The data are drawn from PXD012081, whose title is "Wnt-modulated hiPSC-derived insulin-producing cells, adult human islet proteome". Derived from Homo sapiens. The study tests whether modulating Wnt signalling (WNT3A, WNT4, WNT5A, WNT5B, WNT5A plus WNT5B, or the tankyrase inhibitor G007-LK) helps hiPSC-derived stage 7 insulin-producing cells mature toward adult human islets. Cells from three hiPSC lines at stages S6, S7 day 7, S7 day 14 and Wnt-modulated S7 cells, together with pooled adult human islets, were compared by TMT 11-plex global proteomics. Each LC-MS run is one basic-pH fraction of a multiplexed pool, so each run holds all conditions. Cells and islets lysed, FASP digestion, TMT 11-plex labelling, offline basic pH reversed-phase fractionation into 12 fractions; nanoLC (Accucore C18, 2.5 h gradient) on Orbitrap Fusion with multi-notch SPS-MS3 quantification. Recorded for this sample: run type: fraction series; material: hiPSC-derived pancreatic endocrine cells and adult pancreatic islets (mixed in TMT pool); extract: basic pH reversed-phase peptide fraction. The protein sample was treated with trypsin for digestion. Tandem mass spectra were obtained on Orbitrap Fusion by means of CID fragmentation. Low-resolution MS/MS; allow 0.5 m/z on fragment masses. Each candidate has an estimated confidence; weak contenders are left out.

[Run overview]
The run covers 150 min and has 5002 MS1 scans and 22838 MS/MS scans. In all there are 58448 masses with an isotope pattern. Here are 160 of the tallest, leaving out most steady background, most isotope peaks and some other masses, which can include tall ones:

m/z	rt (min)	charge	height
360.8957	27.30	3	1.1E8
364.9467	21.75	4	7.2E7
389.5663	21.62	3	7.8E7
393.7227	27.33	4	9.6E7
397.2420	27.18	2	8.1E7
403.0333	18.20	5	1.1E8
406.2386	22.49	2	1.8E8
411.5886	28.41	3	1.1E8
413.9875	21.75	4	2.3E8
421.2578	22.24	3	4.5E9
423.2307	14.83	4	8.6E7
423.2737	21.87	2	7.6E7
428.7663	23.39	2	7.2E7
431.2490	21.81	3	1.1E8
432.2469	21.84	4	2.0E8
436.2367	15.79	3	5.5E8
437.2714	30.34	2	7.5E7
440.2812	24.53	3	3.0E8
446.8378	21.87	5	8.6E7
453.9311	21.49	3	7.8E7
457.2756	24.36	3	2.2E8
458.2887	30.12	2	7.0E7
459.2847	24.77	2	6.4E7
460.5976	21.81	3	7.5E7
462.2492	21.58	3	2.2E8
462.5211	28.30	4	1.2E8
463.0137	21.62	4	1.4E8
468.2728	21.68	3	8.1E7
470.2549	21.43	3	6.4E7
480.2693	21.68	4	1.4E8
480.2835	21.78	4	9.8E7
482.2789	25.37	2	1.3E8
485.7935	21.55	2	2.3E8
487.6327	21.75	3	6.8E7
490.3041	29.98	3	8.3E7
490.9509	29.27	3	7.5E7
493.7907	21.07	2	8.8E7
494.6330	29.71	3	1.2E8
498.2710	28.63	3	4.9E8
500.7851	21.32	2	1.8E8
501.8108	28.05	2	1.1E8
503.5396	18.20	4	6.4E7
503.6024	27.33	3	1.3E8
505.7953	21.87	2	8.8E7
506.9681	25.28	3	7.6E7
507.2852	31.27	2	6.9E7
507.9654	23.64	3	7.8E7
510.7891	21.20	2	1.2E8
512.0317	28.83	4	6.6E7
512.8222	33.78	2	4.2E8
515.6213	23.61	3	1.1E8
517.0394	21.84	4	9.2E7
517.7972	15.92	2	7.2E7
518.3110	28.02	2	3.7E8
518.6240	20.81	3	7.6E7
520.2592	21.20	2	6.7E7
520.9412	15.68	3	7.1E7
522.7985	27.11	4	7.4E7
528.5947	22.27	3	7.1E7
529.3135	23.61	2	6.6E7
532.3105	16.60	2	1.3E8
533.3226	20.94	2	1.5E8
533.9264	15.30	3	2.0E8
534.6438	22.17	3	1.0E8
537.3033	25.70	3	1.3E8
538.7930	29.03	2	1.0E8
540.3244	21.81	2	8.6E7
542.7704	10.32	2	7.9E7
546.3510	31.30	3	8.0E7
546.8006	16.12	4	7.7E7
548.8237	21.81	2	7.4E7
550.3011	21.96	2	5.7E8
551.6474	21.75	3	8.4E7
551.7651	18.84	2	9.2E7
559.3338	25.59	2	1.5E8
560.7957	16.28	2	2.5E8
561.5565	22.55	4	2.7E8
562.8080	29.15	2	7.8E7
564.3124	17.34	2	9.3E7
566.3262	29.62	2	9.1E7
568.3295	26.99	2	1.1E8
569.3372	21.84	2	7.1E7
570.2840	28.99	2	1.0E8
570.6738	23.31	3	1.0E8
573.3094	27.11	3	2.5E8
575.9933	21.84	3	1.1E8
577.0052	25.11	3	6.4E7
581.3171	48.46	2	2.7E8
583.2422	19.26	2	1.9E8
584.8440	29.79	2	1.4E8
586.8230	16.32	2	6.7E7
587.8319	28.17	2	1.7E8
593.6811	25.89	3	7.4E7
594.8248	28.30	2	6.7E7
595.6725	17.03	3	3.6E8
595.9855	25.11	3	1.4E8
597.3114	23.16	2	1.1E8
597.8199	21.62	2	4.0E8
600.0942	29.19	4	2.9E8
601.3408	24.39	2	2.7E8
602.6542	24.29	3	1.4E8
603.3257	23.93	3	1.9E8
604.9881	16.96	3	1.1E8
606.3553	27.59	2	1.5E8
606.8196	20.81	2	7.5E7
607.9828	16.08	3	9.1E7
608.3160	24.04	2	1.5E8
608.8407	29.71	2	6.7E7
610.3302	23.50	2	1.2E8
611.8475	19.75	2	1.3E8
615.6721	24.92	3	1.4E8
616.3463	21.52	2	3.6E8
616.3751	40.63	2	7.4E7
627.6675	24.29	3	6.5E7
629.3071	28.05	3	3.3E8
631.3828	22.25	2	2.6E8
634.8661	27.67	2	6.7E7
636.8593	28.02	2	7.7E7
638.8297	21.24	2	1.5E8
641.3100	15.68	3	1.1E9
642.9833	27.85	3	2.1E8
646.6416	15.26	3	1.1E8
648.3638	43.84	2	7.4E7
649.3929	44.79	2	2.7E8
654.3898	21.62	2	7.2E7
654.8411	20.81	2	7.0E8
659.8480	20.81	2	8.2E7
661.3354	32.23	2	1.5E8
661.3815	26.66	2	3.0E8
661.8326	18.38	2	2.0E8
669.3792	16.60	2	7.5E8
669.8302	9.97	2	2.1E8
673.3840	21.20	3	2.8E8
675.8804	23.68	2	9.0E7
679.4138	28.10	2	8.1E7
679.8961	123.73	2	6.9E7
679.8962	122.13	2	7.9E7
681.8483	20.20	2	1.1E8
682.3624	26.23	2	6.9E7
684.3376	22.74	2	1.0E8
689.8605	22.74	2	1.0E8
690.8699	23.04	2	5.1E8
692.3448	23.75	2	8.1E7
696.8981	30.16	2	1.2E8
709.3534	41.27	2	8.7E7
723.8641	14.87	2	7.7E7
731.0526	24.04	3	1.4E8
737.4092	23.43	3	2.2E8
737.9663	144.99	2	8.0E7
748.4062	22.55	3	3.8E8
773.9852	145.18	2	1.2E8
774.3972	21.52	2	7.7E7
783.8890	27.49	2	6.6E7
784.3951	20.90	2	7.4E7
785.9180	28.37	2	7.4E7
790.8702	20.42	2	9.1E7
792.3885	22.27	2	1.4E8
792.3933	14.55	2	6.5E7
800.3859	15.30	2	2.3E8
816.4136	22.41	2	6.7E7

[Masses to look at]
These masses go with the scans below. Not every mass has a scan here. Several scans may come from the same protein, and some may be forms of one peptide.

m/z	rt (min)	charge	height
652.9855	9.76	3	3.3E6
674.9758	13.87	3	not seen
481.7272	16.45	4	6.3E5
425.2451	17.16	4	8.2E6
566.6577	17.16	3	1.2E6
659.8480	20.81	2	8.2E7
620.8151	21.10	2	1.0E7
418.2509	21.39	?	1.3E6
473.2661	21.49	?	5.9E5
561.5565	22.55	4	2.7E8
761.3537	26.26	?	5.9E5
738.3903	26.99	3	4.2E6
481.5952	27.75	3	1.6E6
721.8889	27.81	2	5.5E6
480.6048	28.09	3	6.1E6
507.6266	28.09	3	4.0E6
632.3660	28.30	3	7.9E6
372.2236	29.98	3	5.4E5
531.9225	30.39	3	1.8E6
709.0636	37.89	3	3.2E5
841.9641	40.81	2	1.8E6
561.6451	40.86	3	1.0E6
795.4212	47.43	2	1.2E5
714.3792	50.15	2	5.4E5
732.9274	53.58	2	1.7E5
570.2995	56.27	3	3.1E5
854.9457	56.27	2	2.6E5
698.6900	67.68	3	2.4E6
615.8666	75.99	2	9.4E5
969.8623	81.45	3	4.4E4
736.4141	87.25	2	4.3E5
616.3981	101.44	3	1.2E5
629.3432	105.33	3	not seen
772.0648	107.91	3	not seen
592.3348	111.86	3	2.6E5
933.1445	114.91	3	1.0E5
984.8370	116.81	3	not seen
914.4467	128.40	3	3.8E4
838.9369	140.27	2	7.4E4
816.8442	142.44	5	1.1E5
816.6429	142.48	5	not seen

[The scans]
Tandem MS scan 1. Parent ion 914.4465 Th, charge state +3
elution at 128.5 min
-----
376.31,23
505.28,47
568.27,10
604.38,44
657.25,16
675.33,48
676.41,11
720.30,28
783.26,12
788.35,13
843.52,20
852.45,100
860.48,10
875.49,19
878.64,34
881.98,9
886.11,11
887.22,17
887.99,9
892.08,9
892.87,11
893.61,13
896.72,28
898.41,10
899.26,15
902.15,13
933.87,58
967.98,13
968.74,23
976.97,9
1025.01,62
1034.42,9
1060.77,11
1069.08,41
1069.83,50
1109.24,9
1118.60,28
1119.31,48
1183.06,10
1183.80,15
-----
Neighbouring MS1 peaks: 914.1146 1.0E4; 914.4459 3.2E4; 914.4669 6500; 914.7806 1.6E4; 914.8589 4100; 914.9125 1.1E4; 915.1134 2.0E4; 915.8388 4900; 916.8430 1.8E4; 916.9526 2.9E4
Fragment ions: y1 = 376.31; y2 = 505.28; y3 = 604.38; y4 = 675.33; y5 = 788.35; y6 = 875.49; y14 2+ = 967.98; b4 = 720.30; b12 2+ = 852.45; b13 2+ = 933.87; b15 2+ = 1034.42; b16 2+ = 1069.83; b17 2+ = 1119.31; b18 2+ = 1183.80; b12-H2O 2+ = 843.52; b15-H2O 2+ = 1025.01; y4 iso1 = 676.41
ID: [TMT6plex]-LDYVSM[Oxidation]M[Oxidation]C[Carbamidomethyl]NEQAYSLAVEK[TMT6plex] (prob. 99%)

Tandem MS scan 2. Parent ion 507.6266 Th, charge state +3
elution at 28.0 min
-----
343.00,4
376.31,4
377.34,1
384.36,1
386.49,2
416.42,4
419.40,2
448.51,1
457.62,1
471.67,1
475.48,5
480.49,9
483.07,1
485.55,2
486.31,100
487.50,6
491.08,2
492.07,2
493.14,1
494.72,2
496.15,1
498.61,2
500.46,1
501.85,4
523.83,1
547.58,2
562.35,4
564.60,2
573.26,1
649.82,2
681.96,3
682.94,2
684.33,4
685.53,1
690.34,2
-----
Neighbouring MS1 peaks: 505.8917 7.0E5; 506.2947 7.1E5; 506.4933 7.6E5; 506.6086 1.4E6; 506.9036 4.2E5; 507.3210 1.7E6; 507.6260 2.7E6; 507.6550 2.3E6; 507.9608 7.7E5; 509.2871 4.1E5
Fragment ions: y1 = 376.31; y2 = 475.48; y3 = 562.35; y4 = 690.34; y5 2+ = 419.40; b4 = 684.33; b5 2+ = 416.42; b6 2+ = 480.49; y1 iso1 = 377.34
ID: [TMT6plex]-AVFHM[Oxidation]QSVK[TMT6plex] (prob. 99%)

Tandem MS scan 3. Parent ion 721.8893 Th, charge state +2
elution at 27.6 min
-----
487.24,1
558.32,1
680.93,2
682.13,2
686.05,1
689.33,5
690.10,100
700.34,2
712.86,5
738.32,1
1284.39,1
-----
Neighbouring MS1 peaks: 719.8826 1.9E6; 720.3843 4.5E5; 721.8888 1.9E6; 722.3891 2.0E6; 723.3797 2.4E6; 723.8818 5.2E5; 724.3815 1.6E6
Fragment ions: b3 = 487.24; b4 = 558.32; p-H2O 2+ = 712.86
ID: [TMT6plex]-EGAAM[Oxidation]GFTGK[TMT6plex] (prob. 90%)

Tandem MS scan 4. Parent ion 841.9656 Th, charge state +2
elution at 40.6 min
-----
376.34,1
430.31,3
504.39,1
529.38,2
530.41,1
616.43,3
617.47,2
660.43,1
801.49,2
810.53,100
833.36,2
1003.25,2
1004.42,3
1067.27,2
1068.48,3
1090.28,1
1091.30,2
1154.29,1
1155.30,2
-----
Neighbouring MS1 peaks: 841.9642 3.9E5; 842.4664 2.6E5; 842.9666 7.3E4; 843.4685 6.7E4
Fragment ions: y1 = 376.34; y2 = 504.39; y4 = 660.43; b2 = 430.31; b3 = 529.38; b4 = 616.43; b3 iso1 = 530.41; b4 iso1 = 617.47
ID: [TMT6plex]-AEVSPM[Oxidation]YGVQK[TMT6plex] (prob. 90%)

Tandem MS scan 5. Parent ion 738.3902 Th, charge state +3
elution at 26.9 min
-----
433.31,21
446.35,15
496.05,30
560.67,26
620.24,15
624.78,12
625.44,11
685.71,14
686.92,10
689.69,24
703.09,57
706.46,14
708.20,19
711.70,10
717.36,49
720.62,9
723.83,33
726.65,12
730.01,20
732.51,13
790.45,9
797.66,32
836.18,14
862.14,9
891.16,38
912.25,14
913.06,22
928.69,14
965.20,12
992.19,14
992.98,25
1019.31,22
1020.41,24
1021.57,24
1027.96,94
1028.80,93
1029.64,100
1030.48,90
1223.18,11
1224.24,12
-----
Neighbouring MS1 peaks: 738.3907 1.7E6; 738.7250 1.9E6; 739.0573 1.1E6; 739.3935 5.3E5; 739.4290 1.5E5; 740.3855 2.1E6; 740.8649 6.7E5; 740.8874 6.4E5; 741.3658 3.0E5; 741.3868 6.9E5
Fragment ions: y2 = 433.31; y3 = 790.45; y4 2+ = 446.35; y6 2+ = 560.67; y7 2+ = 624.78; y8 2+ = 689.69; y10 2+ = 797.66; y11 2+ = 862.14; y12 2+ = 912.25; b3 = 620.24; b5 = 836.18; b6 = 965.20; b11 2+ = 891.16; b10-H2O 2+ = 703.09; p-H2O 3+ = 732.51
ID: [TMT6plex]-C[Carbamidomethyl]TESEEEEVTK[TMT6plex]GK[TMT6plex] (prob. 99%)

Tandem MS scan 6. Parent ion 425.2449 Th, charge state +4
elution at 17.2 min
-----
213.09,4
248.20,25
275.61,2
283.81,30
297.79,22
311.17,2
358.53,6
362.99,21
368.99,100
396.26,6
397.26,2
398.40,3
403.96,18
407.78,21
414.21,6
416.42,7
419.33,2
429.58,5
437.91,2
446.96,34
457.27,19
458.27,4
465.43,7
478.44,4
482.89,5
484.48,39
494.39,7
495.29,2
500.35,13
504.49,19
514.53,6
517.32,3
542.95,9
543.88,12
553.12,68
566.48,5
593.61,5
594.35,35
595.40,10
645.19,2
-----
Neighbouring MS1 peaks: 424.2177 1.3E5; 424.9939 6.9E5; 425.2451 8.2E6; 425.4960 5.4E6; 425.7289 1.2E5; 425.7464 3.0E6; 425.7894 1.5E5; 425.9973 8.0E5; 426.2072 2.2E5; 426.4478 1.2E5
Fragment ions: y6 2+ = 396.26; y7 2+ = 446.96; y8 2+ = 504.49; y9 2+ = 553.12; b2 = 457.27; b3 = 594.35; b3 2+ = 297.79; b5 2+ = 403.96; b7 2+ = 482.89; y3-NH3 = 517.32; y9-H2O 2+ = 543.88; b2 iso1 = 458.27; b3 iso1 = 595.40
ID: [TMT6plex]-QVHPDTGISSK[TMT6plex]A (prob. 99%)

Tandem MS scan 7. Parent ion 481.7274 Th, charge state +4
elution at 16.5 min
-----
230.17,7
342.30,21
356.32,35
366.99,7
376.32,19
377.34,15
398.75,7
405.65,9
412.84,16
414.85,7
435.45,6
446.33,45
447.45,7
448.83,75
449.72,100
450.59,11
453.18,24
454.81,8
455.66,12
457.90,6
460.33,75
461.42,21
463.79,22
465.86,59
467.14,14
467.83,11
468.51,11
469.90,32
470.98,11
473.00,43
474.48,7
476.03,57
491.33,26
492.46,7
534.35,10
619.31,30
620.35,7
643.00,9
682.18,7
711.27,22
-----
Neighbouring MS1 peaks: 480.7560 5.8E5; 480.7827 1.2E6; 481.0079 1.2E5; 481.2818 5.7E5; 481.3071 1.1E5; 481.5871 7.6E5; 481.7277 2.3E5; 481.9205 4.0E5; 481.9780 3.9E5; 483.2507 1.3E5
Fragment ions: y5 = 682.18; y11 3+ = 465.86
ID: [TMT6plex]-YHEDAHM[Oxidation]LDTQYR (prob. 90%)

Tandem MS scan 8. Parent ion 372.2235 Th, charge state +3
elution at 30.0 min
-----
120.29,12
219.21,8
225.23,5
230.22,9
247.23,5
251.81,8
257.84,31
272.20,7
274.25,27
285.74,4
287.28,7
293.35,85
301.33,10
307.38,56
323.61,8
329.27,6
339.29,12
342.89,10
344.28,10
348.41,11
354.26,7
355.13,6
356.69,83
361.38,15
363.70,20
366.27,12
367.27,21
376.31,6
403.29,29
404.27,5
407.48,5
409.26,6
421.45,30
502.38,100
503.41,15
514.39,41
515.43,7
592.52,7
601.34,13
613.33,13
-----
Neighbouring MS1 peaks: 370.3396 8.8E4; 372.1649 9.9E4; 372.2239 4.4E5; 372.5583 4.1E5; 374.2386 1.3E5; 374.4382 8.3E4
Fragment ions: y2 = 274.25; y3 = 403.29; y4 = 502.38; y4 2+ = 251.81; y5 = 601.34; y5 2+ = 301.33; b1 = 367.27; b2 = 514.39; b2 2+ = 257.84; b3 = 613.33; b3 2+ = 307.38; b4 2+ = 356.69; b5 2+ = 421.45; a1 = 339.29; y3 iso1 = 404.27; y4 iso1 = 503.41; b2 iso1 = 515.43
ID: [TMT6plex]-HFVVEVR (prob. 99%)

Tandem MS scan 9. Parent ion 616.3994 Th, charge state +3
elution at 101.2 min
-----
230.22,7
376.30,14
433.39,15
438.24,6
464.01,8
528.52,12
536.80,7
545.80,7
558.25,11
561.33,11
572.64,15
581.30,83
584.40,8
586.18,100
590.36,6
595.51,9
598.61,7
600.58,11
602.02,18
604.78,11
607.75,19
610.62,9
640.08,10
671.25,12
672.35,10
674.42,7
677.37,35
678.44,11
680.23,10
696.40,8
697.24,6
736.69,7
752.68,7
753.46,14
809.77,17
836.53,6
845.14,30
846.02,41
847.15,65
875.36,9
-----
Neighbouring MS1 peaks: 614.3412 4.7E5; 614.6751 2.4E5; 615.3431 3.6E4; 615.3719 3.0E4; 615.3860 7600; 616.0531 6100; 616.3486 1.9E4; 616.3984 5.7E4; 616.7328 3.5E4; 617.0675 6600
Fragment ions: y1 = 376.30; y3 = 590.36; y4 = 677.37; y7 2+ = 640.08; y8 2+ = 696.40; y9 2+ = 753.46; b4 2+ = 464.01; b5 2+ = 528.52; b6 2+ = 586.18; b8 2+ = 680.23; b9 2+ = 736.69; b2-H2O = 438.24; p-H2O 3+ = 610.62; y4 iso1 = 678.44
ID: [TMT6plex]-LLLK[TMT6plex]EDSTLK[TMT6plex] (prob. 99%)

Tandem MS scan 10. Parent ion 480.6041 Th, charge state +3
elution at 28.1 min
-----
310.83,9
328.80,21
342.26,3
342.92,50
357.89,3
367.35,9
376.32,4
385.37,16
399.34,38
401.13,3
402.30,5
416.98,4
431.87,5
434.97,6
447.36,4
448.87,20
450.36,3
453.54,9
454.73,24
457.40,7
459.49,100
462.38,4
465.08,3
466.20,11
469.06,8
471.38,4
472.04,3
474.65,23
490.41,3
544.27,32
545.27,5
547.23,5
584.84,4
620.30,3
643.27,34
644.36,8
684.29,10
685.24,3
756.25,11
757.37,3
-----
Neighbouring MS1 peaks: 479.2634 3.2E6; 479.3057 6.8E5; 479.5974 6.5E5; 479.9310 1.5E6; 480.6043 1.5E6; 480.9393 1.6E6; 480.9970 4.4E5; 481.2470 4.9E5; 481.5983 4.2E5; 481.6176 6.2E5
Fragment ions: y5 = 544.27; y6 = 643.27; y7 = 756.25; y8 2+ = 447.36; b2 = 490.41; b3 = 547.23; b4 = 684.29; b5 2+ = 399.34; b6 2+ = 448.87; b9 2+ = 584.84; y3 or b4 2+ = 342.92; p-H2O 3+ = 474.65; y5 iso1 = 545.27; y6 iso1 = 644.36; b4 iso1 = 685.24; y7 iso1 = 757.37
ID: [TMT6plex]-M[Oxidation]LGHLVSNAPR (prob. 99%)

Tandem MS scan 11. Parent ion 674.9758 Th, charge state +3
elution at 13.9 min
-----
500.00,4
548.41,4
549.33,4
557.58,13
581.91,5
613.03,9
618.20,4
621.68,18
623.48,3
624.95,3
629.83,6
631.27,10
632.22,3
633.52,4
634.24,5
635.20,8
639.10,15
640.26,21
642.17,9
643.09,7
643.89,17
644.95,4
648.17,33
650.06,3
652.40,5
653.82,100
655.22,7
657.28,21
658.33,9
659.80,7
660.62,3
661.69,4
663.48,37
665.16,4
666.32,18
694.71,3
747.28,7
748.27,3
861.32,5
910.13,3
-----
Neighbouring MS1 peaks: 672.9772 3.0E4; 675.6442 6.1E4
Fragment ions: y5 = 635.20; y10 2+ = 639.10; b5 = 747.28; b6 = 861.32; b8 2+ = 557.58; b9 2+ = 621.68; b5 iso1 = 748.27
ID: [TMT6plex]-TSSLENHDQM[Oxidation]SVNC[Carbamidomethyl]R (prob. 98%)

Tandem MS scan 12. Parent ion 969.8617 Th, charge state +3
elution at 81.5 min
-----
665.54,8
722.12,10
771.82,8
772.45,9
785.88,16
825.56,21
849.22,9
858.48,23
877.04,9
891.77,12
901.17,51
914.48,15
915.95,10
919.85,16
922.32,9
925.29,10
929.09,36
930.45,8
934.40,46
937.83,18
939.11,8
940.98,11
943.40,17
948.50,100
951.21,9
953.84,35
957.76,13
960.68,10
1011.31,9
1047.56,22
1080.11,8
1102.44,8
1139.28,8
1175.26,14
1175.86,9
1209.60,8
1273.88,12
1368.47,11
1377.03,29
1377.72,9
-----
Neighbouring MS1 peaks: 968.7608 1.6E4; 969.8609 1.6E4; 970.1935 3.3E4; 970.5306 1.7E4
Fragment ions: y8 = 1209.60; y16 2+ = 1175.86; b8 2+ = 665.54; b9 2+ = 722.12; b10 2+ = 785.88; b12 2+ = 914.48; b14 3+ = 772.45; b15 3+ = 825.56; b17 3+ = 901.17; y18-H2O 2+ = 1273.88
ID: [TMT6plex]-NTLPSK[TMT6plex]ETIQQEK[TMT6plex]EC[Carbamidomethyl]VQTS (prob. 90%)

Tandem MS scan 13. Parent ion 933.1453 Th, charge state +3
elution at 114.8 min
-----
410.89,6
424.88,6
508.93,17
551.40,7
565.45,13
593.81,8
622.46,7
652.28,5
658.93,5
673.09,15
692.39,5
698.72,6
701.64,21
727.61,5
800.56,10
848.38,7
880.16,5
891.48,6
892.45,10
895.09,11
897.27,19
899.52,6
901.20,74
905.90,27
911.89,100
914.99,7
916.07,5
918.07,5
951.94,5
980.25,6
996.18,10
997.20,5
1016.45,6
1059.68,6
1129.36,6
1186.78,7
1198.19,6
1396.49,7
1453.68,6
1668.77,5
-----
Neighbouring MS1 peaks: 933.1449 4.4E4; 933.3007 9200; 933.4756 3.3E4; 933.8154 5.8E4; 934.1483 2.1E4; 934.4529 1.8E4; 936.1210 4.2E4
Fragment ions: y5 = 652.28; y7 = 895.09; y8 = 996.18; y10 = 1198.19; y12 = 1396.49; y12 2+ = 698.72; y13 = 1453.68; y17 2+ = 891.48; b3 = 848.38; b3 2+ = 424.88; b5 = 1016.45; b5 2+ = 508.93; b6 2+ = 565.45; b7 = 1186.78; b7 2+ = 593.81; b8 2+ = 622.46; b9 2+ = 673.09; b10 2+ = 701.64; b12 2+ = 800.56; b14 2+ = 901.20; b15 2+ = 951.94; b16 2+ = 980.25; b14-H2O 2+ = 892.45; y8 iso1 = 997.20
ID: [TMT6plex]-K[TMT6plex]NFPAIGGTGPTSDTGWGC[Carbamidomethyl]M[Oxidation]LR (prob. 99%)

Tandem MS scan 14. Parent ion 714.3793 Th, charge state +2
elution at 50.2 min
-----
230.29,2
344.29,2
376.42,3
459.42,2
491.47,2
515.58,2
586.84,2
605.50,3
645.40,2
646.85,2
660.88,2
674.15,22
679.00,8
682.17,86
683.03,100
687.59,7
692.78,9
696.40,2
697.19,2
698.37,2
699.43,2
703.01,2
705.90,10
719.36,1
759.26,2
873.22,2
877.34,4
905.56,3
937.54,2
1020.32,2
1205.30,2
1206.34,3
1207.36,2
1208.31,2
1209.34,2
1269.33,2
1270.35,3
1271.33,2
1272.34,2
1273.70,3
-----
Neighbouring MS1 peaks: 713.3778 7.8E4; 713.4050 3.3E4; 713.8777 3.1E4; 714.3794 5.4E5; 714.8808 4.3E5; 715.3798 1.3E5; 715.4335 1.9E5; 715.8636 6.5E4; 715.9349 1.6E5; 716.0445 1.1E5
Fragment ions: y1 = 376.42; b3 = 605.50; b5 = 905.56
ID: [TMT6plex]-NFNNWM[Oxidation]K[TMT6plex] (prob. 90%)

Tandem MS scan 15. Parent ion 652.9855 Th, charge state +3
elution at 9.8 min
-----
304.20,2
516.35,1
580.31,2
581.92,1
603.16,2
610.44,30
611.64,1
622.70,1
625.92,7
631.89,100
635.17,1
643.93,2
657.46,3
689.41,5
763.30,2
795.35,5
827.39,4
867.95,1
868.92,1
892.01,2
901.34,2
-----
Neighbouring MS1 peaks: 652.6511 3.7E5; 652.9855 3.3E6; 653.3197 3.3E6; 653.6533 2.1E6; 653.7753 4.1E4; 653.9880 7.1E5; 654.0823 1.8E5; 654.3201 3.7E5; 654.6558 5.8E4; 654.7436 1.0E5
Fragment ions: y2 = 304.20; y4 = 580.31; b7 2+ = 631.89; b8 2+ = 689.41; b10 2+ = 827.39; b11 2+ = 892.01
ID: [TMT6plex]-EAM[Oxidation]AQK[TMT6plex]EDM[Oxidation]EER (prob. 90%)

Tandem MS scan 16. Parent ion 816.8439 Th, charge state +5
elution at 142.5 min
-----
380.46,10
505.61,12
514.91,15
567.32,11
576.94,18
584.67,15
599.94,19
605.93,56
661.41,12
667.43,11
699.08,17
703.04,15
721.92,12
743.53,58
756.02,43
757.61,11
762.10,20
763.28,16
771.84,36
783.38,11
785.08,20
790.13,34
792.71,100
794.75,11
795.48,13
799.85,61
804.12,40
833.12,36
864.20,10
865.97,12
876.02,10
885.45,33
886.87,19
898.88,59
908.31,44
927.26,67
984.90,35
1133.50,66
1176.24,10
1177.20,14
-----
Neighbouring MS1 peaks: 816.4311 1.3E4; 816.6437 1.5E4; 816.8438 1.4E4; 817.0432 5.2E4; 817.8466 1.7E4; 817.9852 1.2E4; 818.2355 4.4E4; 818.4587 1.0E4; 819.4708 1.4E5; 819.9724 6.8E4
Fragment ions: y6 = 885.45; y10 2+ = 792.71; y13 2+ = 927.26; y14 2+ = 984.90; y17 2+ = 1133.50; y17 3+ = 756.02; y18 3+ = 785.08; b3 2+ = 380.46; b10 2+ = 703.04; b11 2+ = 771.84; b19 3+ = 794.75; b20 3+ = 833.12; b22 3+ or b13 2+ = 908.31
ID: [TMT6plex]-GK[TMT6plex]DEAM[Oxidation]AIGGHWSPSLDGPDPEK[TMT6plex]DPSVLIK[TMT6plex] at M+1 (prob. 75%) / [TMT6plex]-GK[TMT6plex]DEAMAIGGHW[Oxidation]SPSLDGPDPEK[TMT6plex]DPSVLIK[TMT6plex] at M+1 (prob. 10%)
Same sequence; the site is what is uncertain.

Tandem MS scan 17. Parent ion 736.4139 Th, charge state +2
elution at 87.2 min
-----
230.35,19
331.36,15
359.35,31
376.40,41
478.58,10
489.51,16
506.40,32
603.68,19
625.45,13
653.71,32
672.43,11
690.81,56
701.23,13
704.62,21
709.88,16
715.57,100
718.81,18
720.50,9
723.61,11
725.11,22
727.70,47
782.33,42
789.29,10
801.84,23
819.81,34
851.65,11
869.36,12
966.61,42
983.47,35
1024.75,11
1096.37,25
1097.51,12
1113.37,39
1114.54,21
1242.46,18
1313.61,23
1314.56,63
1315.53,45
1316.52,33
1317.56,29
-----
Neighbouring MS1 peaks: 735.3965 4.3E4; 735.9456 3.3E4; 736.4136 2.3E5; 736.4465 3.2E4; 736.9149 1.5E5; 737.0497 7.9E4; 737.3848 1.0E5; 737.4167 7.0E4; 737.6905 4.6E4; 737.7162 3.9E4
Fragment ions: y1 = 376.40; y2 = 489.51; y3 = 603.68; y4 = 690.81; y5 = 819.81; y6 = 966.61; b1 = 359.35; b2 = 506.40; b3 = 653.71; b4 = 782.33; b5 = 869.36; b6 = 983.47; y4-H2O = 672.43; b5-H2O = 851.65; a1 = 331.36; a2 = 478.58; a3 = 625.45; p-H2O 2+ = 727.70
ID: [TMT6plex]-EFFESNIK[TMT6plex] (prob. 99%)

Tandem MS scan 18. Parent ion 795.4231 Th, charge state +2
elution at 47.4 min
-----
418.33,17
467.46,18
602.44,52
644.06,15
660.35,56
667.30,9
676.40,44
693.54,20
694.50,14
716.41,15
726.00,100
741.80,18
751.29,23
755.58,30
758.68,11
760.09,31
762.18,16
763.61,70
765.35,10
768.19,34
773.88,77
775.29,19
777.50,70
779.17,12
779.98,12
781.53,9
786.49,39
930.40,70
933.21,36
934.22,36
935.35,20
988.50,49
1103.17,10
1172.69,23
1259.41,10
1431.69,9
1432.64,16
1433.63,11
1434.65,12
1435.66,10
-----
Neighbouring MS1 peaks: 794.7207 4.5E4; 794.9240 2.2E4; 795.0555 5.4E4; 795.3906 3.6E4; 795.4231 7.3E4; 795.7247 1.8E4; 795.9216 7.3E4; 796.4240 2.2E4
Fragment ions: y4 = 418.33; y6 = 660.35; y7 = 775.29; y9 = 988.50; y12 = 1259.41; b4 = 602.44; b5 = 716.41; b7 = 930.40; b9 = 1172.69; p-H2O 2+ = 786.49
ID: [TMT6plex]-TGVDNVDLEAATR (prob. 99%)

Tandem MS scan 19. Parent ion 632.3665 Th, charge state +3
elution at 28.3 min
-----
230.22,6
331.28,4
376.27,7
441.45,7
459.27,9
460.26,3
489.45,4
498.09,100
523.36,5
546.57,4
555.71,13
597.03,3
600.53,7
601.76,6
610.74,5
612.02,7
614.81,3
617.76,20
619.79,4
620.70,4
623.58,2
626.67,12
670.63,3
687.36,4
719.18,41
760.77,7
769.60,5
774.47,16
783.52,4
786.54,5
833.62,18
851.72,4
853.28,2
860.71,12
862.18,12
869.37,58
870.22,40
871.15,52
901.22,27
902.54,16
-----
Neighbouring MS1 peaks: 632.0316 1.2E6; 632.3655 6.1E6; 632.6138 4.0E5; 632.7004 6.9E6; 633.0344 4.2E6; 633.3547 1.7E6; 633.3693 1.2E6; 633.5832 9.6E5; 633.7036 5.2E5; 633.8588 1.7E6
Fragment ions: y1 = 376.27; y2 = 523.36; y4 2+ = 498.09; y5 2+ = 555.71; y6 2+ = 619.79; y7 2+ = 670.63; y8 2+ = 719.18; b1 = 331.28; b2 = 459.27; b5 = 786.54; b6 = 901.22; p-H2O 3+ = 626.67; b2 iso1 = 460.26
ID: [TMT6plex]-TQPTEDNK[TMT6plex]FK[TMT6plex] (prob. 99%)

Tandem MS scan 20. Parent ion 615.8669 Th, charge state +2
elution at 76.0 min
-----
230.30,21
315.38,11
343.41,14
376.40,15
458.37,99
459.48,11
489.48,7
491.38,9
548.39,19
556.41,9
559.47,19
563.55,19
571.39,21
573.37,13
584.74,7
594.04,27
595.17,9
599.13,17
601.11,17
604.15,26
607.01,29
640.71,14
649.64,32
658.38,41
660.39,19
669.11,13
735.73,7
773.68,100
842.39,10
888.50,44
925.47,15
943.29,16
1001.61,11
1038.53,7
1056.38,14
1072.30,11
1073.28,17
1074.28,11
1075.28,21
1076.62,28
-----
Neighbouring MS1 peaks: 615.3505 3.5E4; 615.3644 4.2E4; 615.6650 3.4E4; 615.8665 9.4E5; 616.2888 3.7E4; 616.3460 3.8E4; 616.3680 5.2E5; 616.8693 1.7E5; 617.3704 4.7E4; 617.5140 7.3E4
Fragment ions: y5 = 573.37; y6 = 660.39; y7 = 773.68; y8 = 888.50; b1 = 343.41; b2 = 458.37; b3 = 571.39; b4 = 658.38; b6 = 842.39; y5-NH3 = 556.41; b7-H2O = 925.47; b8-H2O = 1038.53; a1 = 315.38; p-H2O 2+ = 607.01; b2 iso1 = 459.48
ID: [TMT6plex]-IDISPSTLR (prob. 99%)

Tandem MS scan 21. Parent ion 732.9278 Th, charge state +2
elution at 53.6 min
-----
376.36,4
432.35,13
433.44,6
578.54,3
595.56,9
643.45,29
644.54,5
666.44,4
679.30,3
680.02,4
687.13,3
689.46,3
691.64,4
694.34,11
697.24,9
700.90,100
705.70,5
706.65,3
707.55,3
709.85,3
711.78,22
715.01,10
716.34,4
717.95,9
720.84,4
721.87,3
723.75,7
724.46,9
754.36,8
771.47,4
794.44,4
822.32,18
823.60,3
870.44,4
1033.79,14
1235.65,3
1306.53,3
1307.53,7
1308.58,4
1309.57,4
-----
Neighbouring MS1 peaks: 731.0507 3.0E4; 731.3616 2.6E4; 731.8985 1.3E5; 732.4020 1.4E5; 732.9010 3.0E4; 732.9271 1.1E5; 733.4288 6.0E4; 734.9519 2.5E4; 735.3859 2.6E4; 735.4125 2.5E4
Fragment ions: y1 = 376.36; y4 = 643.45; y5 = 771.47; y6 = 870.44; y7 = 1033.79; b2 = 432.35; b3 = 595.56; b4 = 694.34; b5 = 822.32; a4 = 666.44; a5 = 794.44; y4 iso1 = 644.54
ID: [TMT6plex]-SDYVQPLGK[TMT6plex] (prob. 99%)

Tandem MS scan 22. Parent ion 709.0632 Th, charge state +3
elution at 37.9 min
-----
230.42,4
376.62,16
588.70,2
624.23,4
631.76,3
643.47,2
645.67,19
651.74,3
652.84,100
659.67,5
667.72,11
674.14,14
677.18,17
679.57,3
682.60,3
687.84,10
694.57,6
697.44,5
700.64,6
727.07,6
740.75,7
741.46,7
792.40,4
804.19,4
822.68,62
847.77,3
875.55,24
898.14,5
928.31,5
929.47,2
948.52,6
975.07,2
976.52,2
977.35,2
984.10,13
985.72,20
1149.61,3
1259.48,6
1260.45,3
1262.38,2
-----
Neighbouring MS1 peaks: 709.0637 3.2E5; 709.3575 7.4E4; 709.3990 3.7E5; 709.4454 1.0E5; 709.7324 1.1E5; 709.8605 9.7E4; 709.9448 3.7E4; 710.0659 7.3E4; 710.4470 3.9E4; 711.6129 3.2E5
Fragment ions: y1 = 376.62; y4 = 645.67; y7 2+ = 624.23; y8 2+ = 652.84; y11 2+ = 804.19; y12 2+ = 847.77; y13 2+ = 898.14; b6 = 822.68; b8 = 976.52; b9 2+ = 667.72; b13 2+ = 875.55; a5 = 679.57
ID: [TMT6plex]-TTSSTDGPK[TMT6plex]FPGDK[TMT6plex] (prob. 99%)

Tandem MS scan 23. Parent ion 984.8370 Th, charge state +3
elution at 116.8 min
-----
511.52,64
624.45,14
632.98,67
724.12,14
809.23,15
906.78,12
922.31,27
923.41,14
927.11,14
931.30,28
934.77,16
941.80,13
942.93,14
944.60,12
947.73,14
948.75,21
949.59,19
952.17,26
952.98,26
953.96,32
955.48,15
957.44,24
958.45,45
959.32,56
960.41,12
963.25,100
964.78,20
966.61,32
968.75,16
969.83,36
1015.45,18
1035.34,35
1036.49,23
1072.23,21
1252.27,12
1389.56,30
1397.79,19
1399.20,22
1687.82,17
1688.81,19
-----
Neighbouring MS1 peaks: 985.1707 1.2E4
Fragment ions: y6 = 809.23; y7 = 922.31; y8 = 1035.34; y13 = 1687.82; b4 2+ = 511.52; b6 2+ = 632.98; b11 2+ = 959.32; b12 2+ = 1015.45; b13 2+ = 1072.23; b18 2+ = 1389.56; y7 iso1 = 923.41; y8 iso1 = 1036.49; y13 iso1 = 1688.81
ID: [TMT6plex]-K[TMT6plex]RYDQDLC[Carbamidomethyl]YTDILFTEQER at M+1 (prob. 85%)

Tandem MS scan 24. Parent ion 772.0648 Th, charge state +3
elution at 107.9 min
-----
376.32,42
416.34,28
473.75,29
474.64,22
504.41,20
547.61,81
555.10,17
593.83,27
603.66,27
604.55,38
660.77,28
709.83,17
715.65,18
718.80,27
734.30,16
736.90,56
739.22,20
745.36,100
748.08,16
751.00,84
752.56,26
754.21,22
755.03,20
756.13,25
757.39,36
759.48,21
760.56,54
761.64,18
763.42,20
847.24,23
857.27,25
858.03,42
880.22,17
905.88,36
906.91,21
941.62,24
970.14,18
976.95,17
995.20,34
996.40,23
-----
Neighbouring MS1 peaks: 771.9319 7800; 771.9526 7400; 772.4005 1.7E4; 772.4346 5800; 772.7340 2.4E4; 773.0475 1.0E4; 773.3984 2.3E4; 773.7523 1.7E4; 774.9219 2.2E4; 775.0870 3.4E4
Fragment ions: y1 = 376.32; y2 = 504.41; y5 = 880.22; y6 = 995.20; y10 2+ = 734.30; b2 = 416.34; b6 = 847.24; b8 2+ = 547.61; b9 2+ = 603.66; b10 2+ = 660.77; b14 2+ = 905.88; b15 2+ = 970.14
ID: [TMT6plex]-SVPGYNVM[Oxidation]ILDDNM[Oxidation]QK[TMT6plex] (prob. 90%)

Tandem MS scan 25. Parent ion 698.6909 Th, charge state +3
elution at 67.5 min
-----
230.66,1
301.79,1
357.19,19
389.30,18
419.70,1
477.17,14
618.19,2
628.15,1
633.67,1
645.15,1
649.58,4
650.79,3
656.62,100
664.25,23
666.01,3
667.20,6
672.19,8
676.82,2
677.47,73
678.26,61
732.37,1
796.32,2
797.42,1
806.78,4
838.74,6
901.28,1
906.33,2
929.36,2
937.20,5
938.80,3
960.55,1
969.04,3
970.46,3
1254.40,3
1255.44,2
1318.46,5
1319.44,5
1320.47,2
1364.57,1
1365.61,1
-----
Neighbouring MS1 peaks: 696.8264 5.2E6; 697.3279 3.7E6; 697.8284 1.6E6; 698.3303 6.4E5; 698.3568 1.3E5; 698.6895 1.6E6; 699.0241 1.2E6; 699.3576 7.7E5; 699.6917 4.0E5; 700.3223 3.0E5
Fragment ions: b5 = 796.32; b9 = 1318.46; b10 2+ = 838.74; y11-H2O 2+ = 806.78; b5 iso1 = 797.42; b9 iso1 = 1319.44
ID: [TMT6plex]-SM[Oxidation]QGFPFYDK[TMT6plex]PM[Oxidation]R (prob. 90%)

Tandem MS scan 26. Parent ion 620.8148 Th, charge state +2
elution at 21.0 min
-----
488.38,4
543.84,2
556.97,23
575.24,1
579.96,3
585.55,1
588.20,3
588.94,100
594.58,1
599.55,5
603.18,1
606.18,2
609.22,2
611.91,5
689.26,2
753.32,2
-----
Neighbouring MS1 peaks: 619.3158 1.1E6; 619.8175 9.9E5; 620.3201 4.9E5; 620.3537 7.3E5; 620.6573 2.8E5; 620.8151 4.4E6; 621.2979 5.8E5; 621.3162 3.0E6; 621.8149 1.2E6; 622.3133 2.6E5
Fragment ions: y4 = 488.38; b4 = 753.32; p-H2O 2+ = 611.91
ID: [TMT6plex]-M[Oxidation]M[Oxidation]NDSILR (prob. 90%)

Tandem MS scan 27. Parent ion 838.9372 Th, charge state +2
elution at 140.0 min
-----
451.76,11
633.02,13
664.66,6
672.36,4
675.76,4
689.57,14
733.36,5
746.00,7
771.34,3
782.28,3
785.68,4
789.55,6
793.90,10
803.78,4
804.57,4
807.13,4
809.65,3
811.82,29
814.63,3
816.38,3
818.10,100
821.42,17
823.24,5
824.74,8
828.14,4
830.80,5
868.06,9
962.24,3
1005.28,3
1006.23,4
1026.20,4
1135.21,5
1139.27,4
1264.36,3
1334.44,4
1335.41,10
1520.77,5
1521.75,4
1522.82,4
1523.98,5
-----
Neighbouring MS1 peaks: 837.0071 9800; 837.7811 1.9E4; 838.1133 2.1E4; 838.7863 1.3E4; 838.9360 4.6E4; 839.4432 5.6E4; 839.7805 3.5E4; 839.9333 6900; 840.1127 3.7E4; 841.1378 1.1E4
Fragment ions: y11 = 1334.44; b4 = 672.36; b5 = 771.34
ID: [TMT6plex]-IAEEVNC[Carbamidomethyl]LLAC[Carbamidomethyl]R (prob. 90%)

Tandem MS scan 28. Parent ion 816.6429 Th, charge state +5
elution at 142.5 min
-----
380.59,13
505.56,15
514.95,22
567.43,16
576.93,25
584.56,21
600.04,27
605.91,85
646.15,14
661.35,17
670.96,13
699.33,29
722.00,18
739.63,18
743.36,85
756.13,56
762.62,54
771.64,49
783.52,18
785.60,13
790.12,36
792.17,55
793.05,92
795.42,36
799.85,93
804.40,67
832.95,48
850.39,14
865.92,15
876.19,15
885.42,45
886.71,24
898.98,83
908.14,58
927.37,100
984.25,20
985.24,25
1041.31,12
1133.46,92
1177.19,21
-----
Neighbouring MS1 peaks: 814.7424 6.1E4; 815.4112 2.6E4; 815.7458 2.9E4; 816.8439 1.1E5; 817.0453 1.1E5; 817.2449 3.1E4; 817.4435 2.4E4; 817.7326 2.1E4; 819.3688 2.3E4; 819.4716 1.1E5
Fragment ions: y6 = 885.42; y15 2+ = 1041.31; y17 2+ = 1133.46; y17 3+ = 756.13; b3 2+ = 380.59; b8 2+ = 646.15; b11 2+ = 771.64; b17 3+ = 743.36; b20 3+ = 832.95; y3-H2O = 584.56; b13 2+ or b22 3+ = 908.14
ID: [TMT6plex]-GK[TMT6plex]DEAM[Oxidation]AIGGHWSPSLDGPDPEK[TMT6plex]DPSVLIK[TMT6plex] (prob. 90%)

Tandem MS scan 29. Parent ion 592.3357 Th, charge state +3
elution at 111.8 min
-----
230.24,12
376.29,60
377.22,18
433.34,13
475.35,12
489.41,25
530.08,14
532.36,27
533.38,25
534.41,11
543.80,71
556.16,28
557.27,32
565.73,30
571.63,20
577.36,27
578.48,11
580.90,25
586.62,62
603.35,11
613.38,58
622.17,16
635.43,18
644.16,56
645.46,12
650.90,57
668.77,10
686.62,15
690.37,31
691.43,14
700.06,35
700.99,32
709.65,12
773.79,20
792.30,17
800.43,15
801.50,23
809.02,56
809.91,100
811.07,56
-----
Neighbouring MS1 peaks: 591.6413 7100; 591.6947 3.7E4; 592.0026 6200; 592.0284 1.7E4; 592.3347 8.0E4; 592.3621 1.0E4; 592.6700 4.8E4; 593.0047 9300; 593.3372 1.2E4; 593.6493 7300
Compared with scan 17, this peptide measures about 303.17 Da heavier. Shared peaks include that scan's y1, y2, y3 and y4.
Fragment ions: y1 = 376.29; y2 = 489.41; y3 = 603.35; y4 = 690.37; y7 2+ = 557.27; y8 2+ = 622.17; y9 2+ = 700.06; b8 2+ = 644.16; y5-H2O = 801.50; y4 iso1 = 691.43
ID: [TMT6plex]-FREFFESNIK[TMT6plex] (prob. 99%)

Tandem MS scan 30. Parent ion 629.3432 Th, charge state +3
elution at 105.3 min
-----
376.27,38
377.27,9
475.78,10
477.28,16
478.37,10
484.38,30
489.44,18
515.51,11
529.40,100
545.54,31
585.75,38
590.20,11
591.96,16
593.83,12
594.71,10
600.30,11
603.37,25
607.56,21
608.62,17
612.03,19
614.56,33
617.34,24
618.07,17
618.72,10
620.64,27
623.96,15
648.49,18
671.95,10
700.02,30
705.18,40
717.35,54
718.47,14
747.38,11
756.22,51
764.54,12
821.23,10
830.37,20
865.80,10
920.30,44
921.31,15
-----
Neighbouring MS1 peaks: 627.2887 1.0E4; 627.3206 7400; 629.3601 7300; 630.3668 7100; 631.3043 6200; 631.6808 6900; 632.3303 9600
Fragment ions: no ion series assigned
ID: not identified

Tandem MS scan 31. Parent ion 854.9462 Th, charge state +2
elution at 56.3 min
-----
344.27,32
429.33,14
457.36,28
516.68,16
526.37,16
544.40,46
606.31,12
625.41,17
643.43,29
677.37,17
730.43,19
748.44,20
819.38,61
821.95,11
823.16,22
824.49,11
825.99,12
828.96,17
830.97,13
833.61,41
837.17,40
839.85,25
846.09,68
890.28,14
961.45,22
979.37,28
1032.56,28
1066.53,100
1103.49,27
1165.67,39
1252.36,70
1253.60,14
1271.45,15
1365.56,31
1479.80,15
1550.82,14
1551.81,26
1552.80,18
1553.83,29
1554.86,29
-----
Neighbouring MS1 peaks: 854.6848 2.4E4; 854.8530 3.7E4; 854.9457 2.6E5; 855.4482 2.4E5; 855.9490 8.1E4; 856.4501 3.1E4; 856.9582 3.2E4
Fragment ions: y6 = 606.31; y7 = 677.37; y8 = 748.44; y9 = 819.38; y10 = 979.37; y11 = 1066.53; y12 = 1165.67; y13 = 1252.36; y14 = 1365.56; b1 = 344.27; b2 = 457.36; b3 = 544.40; b4 = 643.43; b5 = 730.43; b6 = 890.28; b7 = 961.45; b8 = 1032.56; b9 = 1103.49; b3-H2O = 526.37; b4-H2O = 625.41; a2 = 429.33; p-H2O 2+ = 846.09
ID: [TMT6plex]-NLSVSC[Carbamidomethyl]AAASVASSR (prob. 99%)

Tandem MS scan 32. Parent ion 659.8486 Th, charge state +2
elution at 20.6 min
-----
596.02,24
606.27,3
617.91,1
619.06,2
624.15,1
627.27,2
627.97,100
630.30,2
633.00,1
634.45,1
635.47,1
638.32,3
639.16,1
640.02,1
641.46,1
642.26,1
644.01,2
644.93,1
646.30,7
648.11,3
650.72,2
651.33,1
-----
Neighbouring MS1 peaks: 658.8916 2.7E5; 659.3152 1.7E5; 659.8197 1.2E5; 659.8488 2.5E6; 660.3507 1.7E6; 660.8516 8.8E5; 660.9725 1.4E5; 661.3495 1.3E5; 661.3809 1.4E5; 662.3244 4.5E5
Fragment ions: no ion series assigned
ID: [TMT6plex]-M[Oxidation]QSFGM[Oxidation]K[TMT6plex] (prob. 60%)

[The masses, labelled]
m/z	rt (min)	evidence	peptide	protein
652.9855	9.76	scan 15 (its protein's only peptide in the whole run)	[TMT6plex]-EAM[Oxidation]AQK[TMT6plex]EDM[Oxidation]EER	PPFIA1 (or a close relative) (rests on one peptide)
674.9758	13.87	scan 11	[TMT6plex]-TSSLENHDQM[Oxidation]SVNC[Carbamidomethyl]R	DICER1
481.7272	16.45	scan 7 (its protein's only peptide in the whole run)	[TMT6plex]-YHEDAHM[Oxidation]LDTQYR	HELZ2 (rests on one peptide)
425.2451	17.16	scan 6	[TMT6plex]-QVHPDTGISSK[TMT6plex]A	H2BC26 (or a close relative)
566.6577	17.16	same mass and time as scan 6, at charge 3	[TMT6plex]-QVHPDTGISSK[TMT6plex]A	H2BC26 (or a close relative)
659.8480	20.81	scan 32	[TMT6plex]-M[Oxidation]QSFGM[Oxidation]K[TMT6plex] (uncertain)	PHGDH, if the peptide is right
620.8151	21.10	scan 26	[TMT6plex]-M[Oxidation]M[Oxidation]NDSILR	RIGI
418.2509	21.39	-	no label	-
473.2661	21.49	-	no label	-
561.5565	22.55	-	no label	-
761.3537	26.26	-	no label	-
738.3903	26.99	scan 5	[TMT6plex]-C[Carbamidomethyl]TESEEEEVTK[TMT6plex]GK[TMT6plex]	USP14
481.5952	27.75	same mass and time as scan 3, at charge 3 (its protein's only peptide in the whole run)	[TMT6plex]-EGAAM[Oxidation]GFTGK[TMT6plex]	CLYBL (rests on one peptide)
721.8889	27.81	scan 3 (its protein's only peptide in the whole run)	[TMT6plex]-EGAAM[Oxidation]GFTGK[TMT6plex]	CLYBL (rests on one peptide)
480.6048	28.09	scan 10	[TMT6plex]-M[Oxidation]LGHLVSNAPR	MTOR
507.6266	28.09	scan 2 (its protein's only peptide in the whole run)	[TMT6plex]-AVFHM[Oxidation]QSVK[TMT6plex]	UNK (rests on one peptide)
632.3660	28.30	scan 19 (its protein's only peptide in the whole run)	[TMT6plex]-TQPTEDNK[TMT6plex]FK[TMT6plex]	DNMT1 (rests on one peptide)
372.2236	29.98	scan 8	[TMT6plex]-HFVVEVR	PDGFRA
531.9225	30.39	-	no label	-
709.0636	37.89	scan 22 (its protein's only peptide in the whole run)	[TMT6plex]-TTSSTDGPK[TMT6plex]FPGDK[TMT6plex]	CNOT2 (rests on one peptide)
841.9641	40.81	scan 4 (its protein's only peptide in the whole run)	[TMT6plex]-AEVSPM[Oxidation]YGVQK[TMT6plex]	GHITM (rests on one peptide)
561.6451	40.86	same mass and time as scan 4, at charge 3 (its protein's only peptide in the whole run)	[TMT6plex]-AEVSPM[Oxidation]YGVQK[TMT6plex]	GHITM (rests on one peptide)
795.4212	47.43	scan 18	[TMT6plex]-TGVDNVDLEAATR	PHGDH
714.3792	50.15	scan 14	[TMT6plex]-NFNNWM[Oxidation]K[TMT6plex]	RNMT
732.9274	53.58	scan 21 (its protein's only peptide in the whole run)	[TMT6plex]-SDYVQPLGK[TMT6plex]	LANCL3 (rests on one peptide)
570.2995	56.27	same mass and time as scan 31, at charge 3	[TMT6plex]-NLSVSC[Carbamidomethyl]AAASVASSR	DICER1
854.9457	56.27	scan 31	[TMT6plex]-NLSVSC[Carbamidomethyl]AAASVASSR	DICER1
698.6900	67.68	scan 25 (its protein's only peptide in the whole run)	[TMT6plex]-SM[Oxidation]QGFPFYDK[TMT6plex]PM[Oxidation]R	SNRPA (rests on one peptide)
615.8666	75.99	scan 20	[TMT6plex]-IDISPSTLR	BCLAF1
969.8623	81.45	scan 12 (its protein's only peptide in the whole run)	[TMT6plex]-NTLPSK[TMT6plex]ETIQQEK[TMT6plex]EC[Carbamidomethyl]VQTS	TMSB15A (rests on one peptide)
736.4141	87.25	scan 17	[TMT6plex]-EFFESNIK[TMT6plex]	TSPAN14
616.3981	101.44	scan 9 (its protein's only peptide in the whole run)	[TMT6plex]-LLLK[TMT6plex]EDSTLK[TMT6plex]	C2orf76 (rests on one peptide)
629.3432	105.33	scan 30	no label	-
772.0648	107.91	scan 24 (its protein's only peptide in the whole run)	[TMT6plex]-SVPGYNVM[Oxidation]ILDDNM[Oxidation]QK[TMT6plex]	ACSS3 (rests on one peptide)
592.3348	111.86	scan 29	[TMT6plex]-FREFFESNIK[TMT6plex]	TSPAN14
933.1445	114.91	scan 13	[TMT6plex]-K[TMT6plex]NFPAIGGTGPTSDTGWGC[Carbamidomethyl]M[Oxidation]LR	ATG4B
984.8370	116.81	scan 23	[TMT6plex]-K[TMT6plex]RYDQDLC[Carbamidomethyl]YTDILFTEQER at M+1	EFTUD2
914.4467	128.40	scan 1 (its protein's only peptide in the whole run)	[TMT6plex]-LDYVSM[Oxidation]M[Oxidation]C[Carbamidomethyl]NEQAYSLAVEK[TMT6plex]	NDUFS2 (rests on one peptide)
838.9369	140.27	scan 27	[TMT6plex]-IAEEVNC[Carbamidomethyl]LLAC[Carbamidomethyl]R	NIPBL
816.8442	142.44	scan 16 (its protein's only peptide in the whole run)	[TMT6plex]-GK[TMT6plex]DEAM[Oxidation]AIGGHWSPSLDGPDPEK[TMT6plex]DPSVLIK[TMT6plex] at M+1 (site uncertain)	CCAR1 (rests on one peptide)
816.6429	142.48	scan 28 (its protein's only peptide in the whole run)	[TMT6plex]-GK[TMT6plex]DEAM[Oxidation]AIGGHWSPSLDGPDPEK[TMT6plex]DPSVLIK[TMT6plex]	CCAR1 (rests on one peptide)

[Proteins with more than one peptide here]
- Scans 11 and 31: 2 peptides of Endoribonuclease Dicer (DICER1, Q9UPY3). These scans cover residues 1140-1154 and 1616-1630 of its 1922 residues.
- Scans 17 and 29: 2 peptides of Tetraspanin-14 (TSPAN14, Q8NG11). These scans cover residues 123-132 of its 270 residues.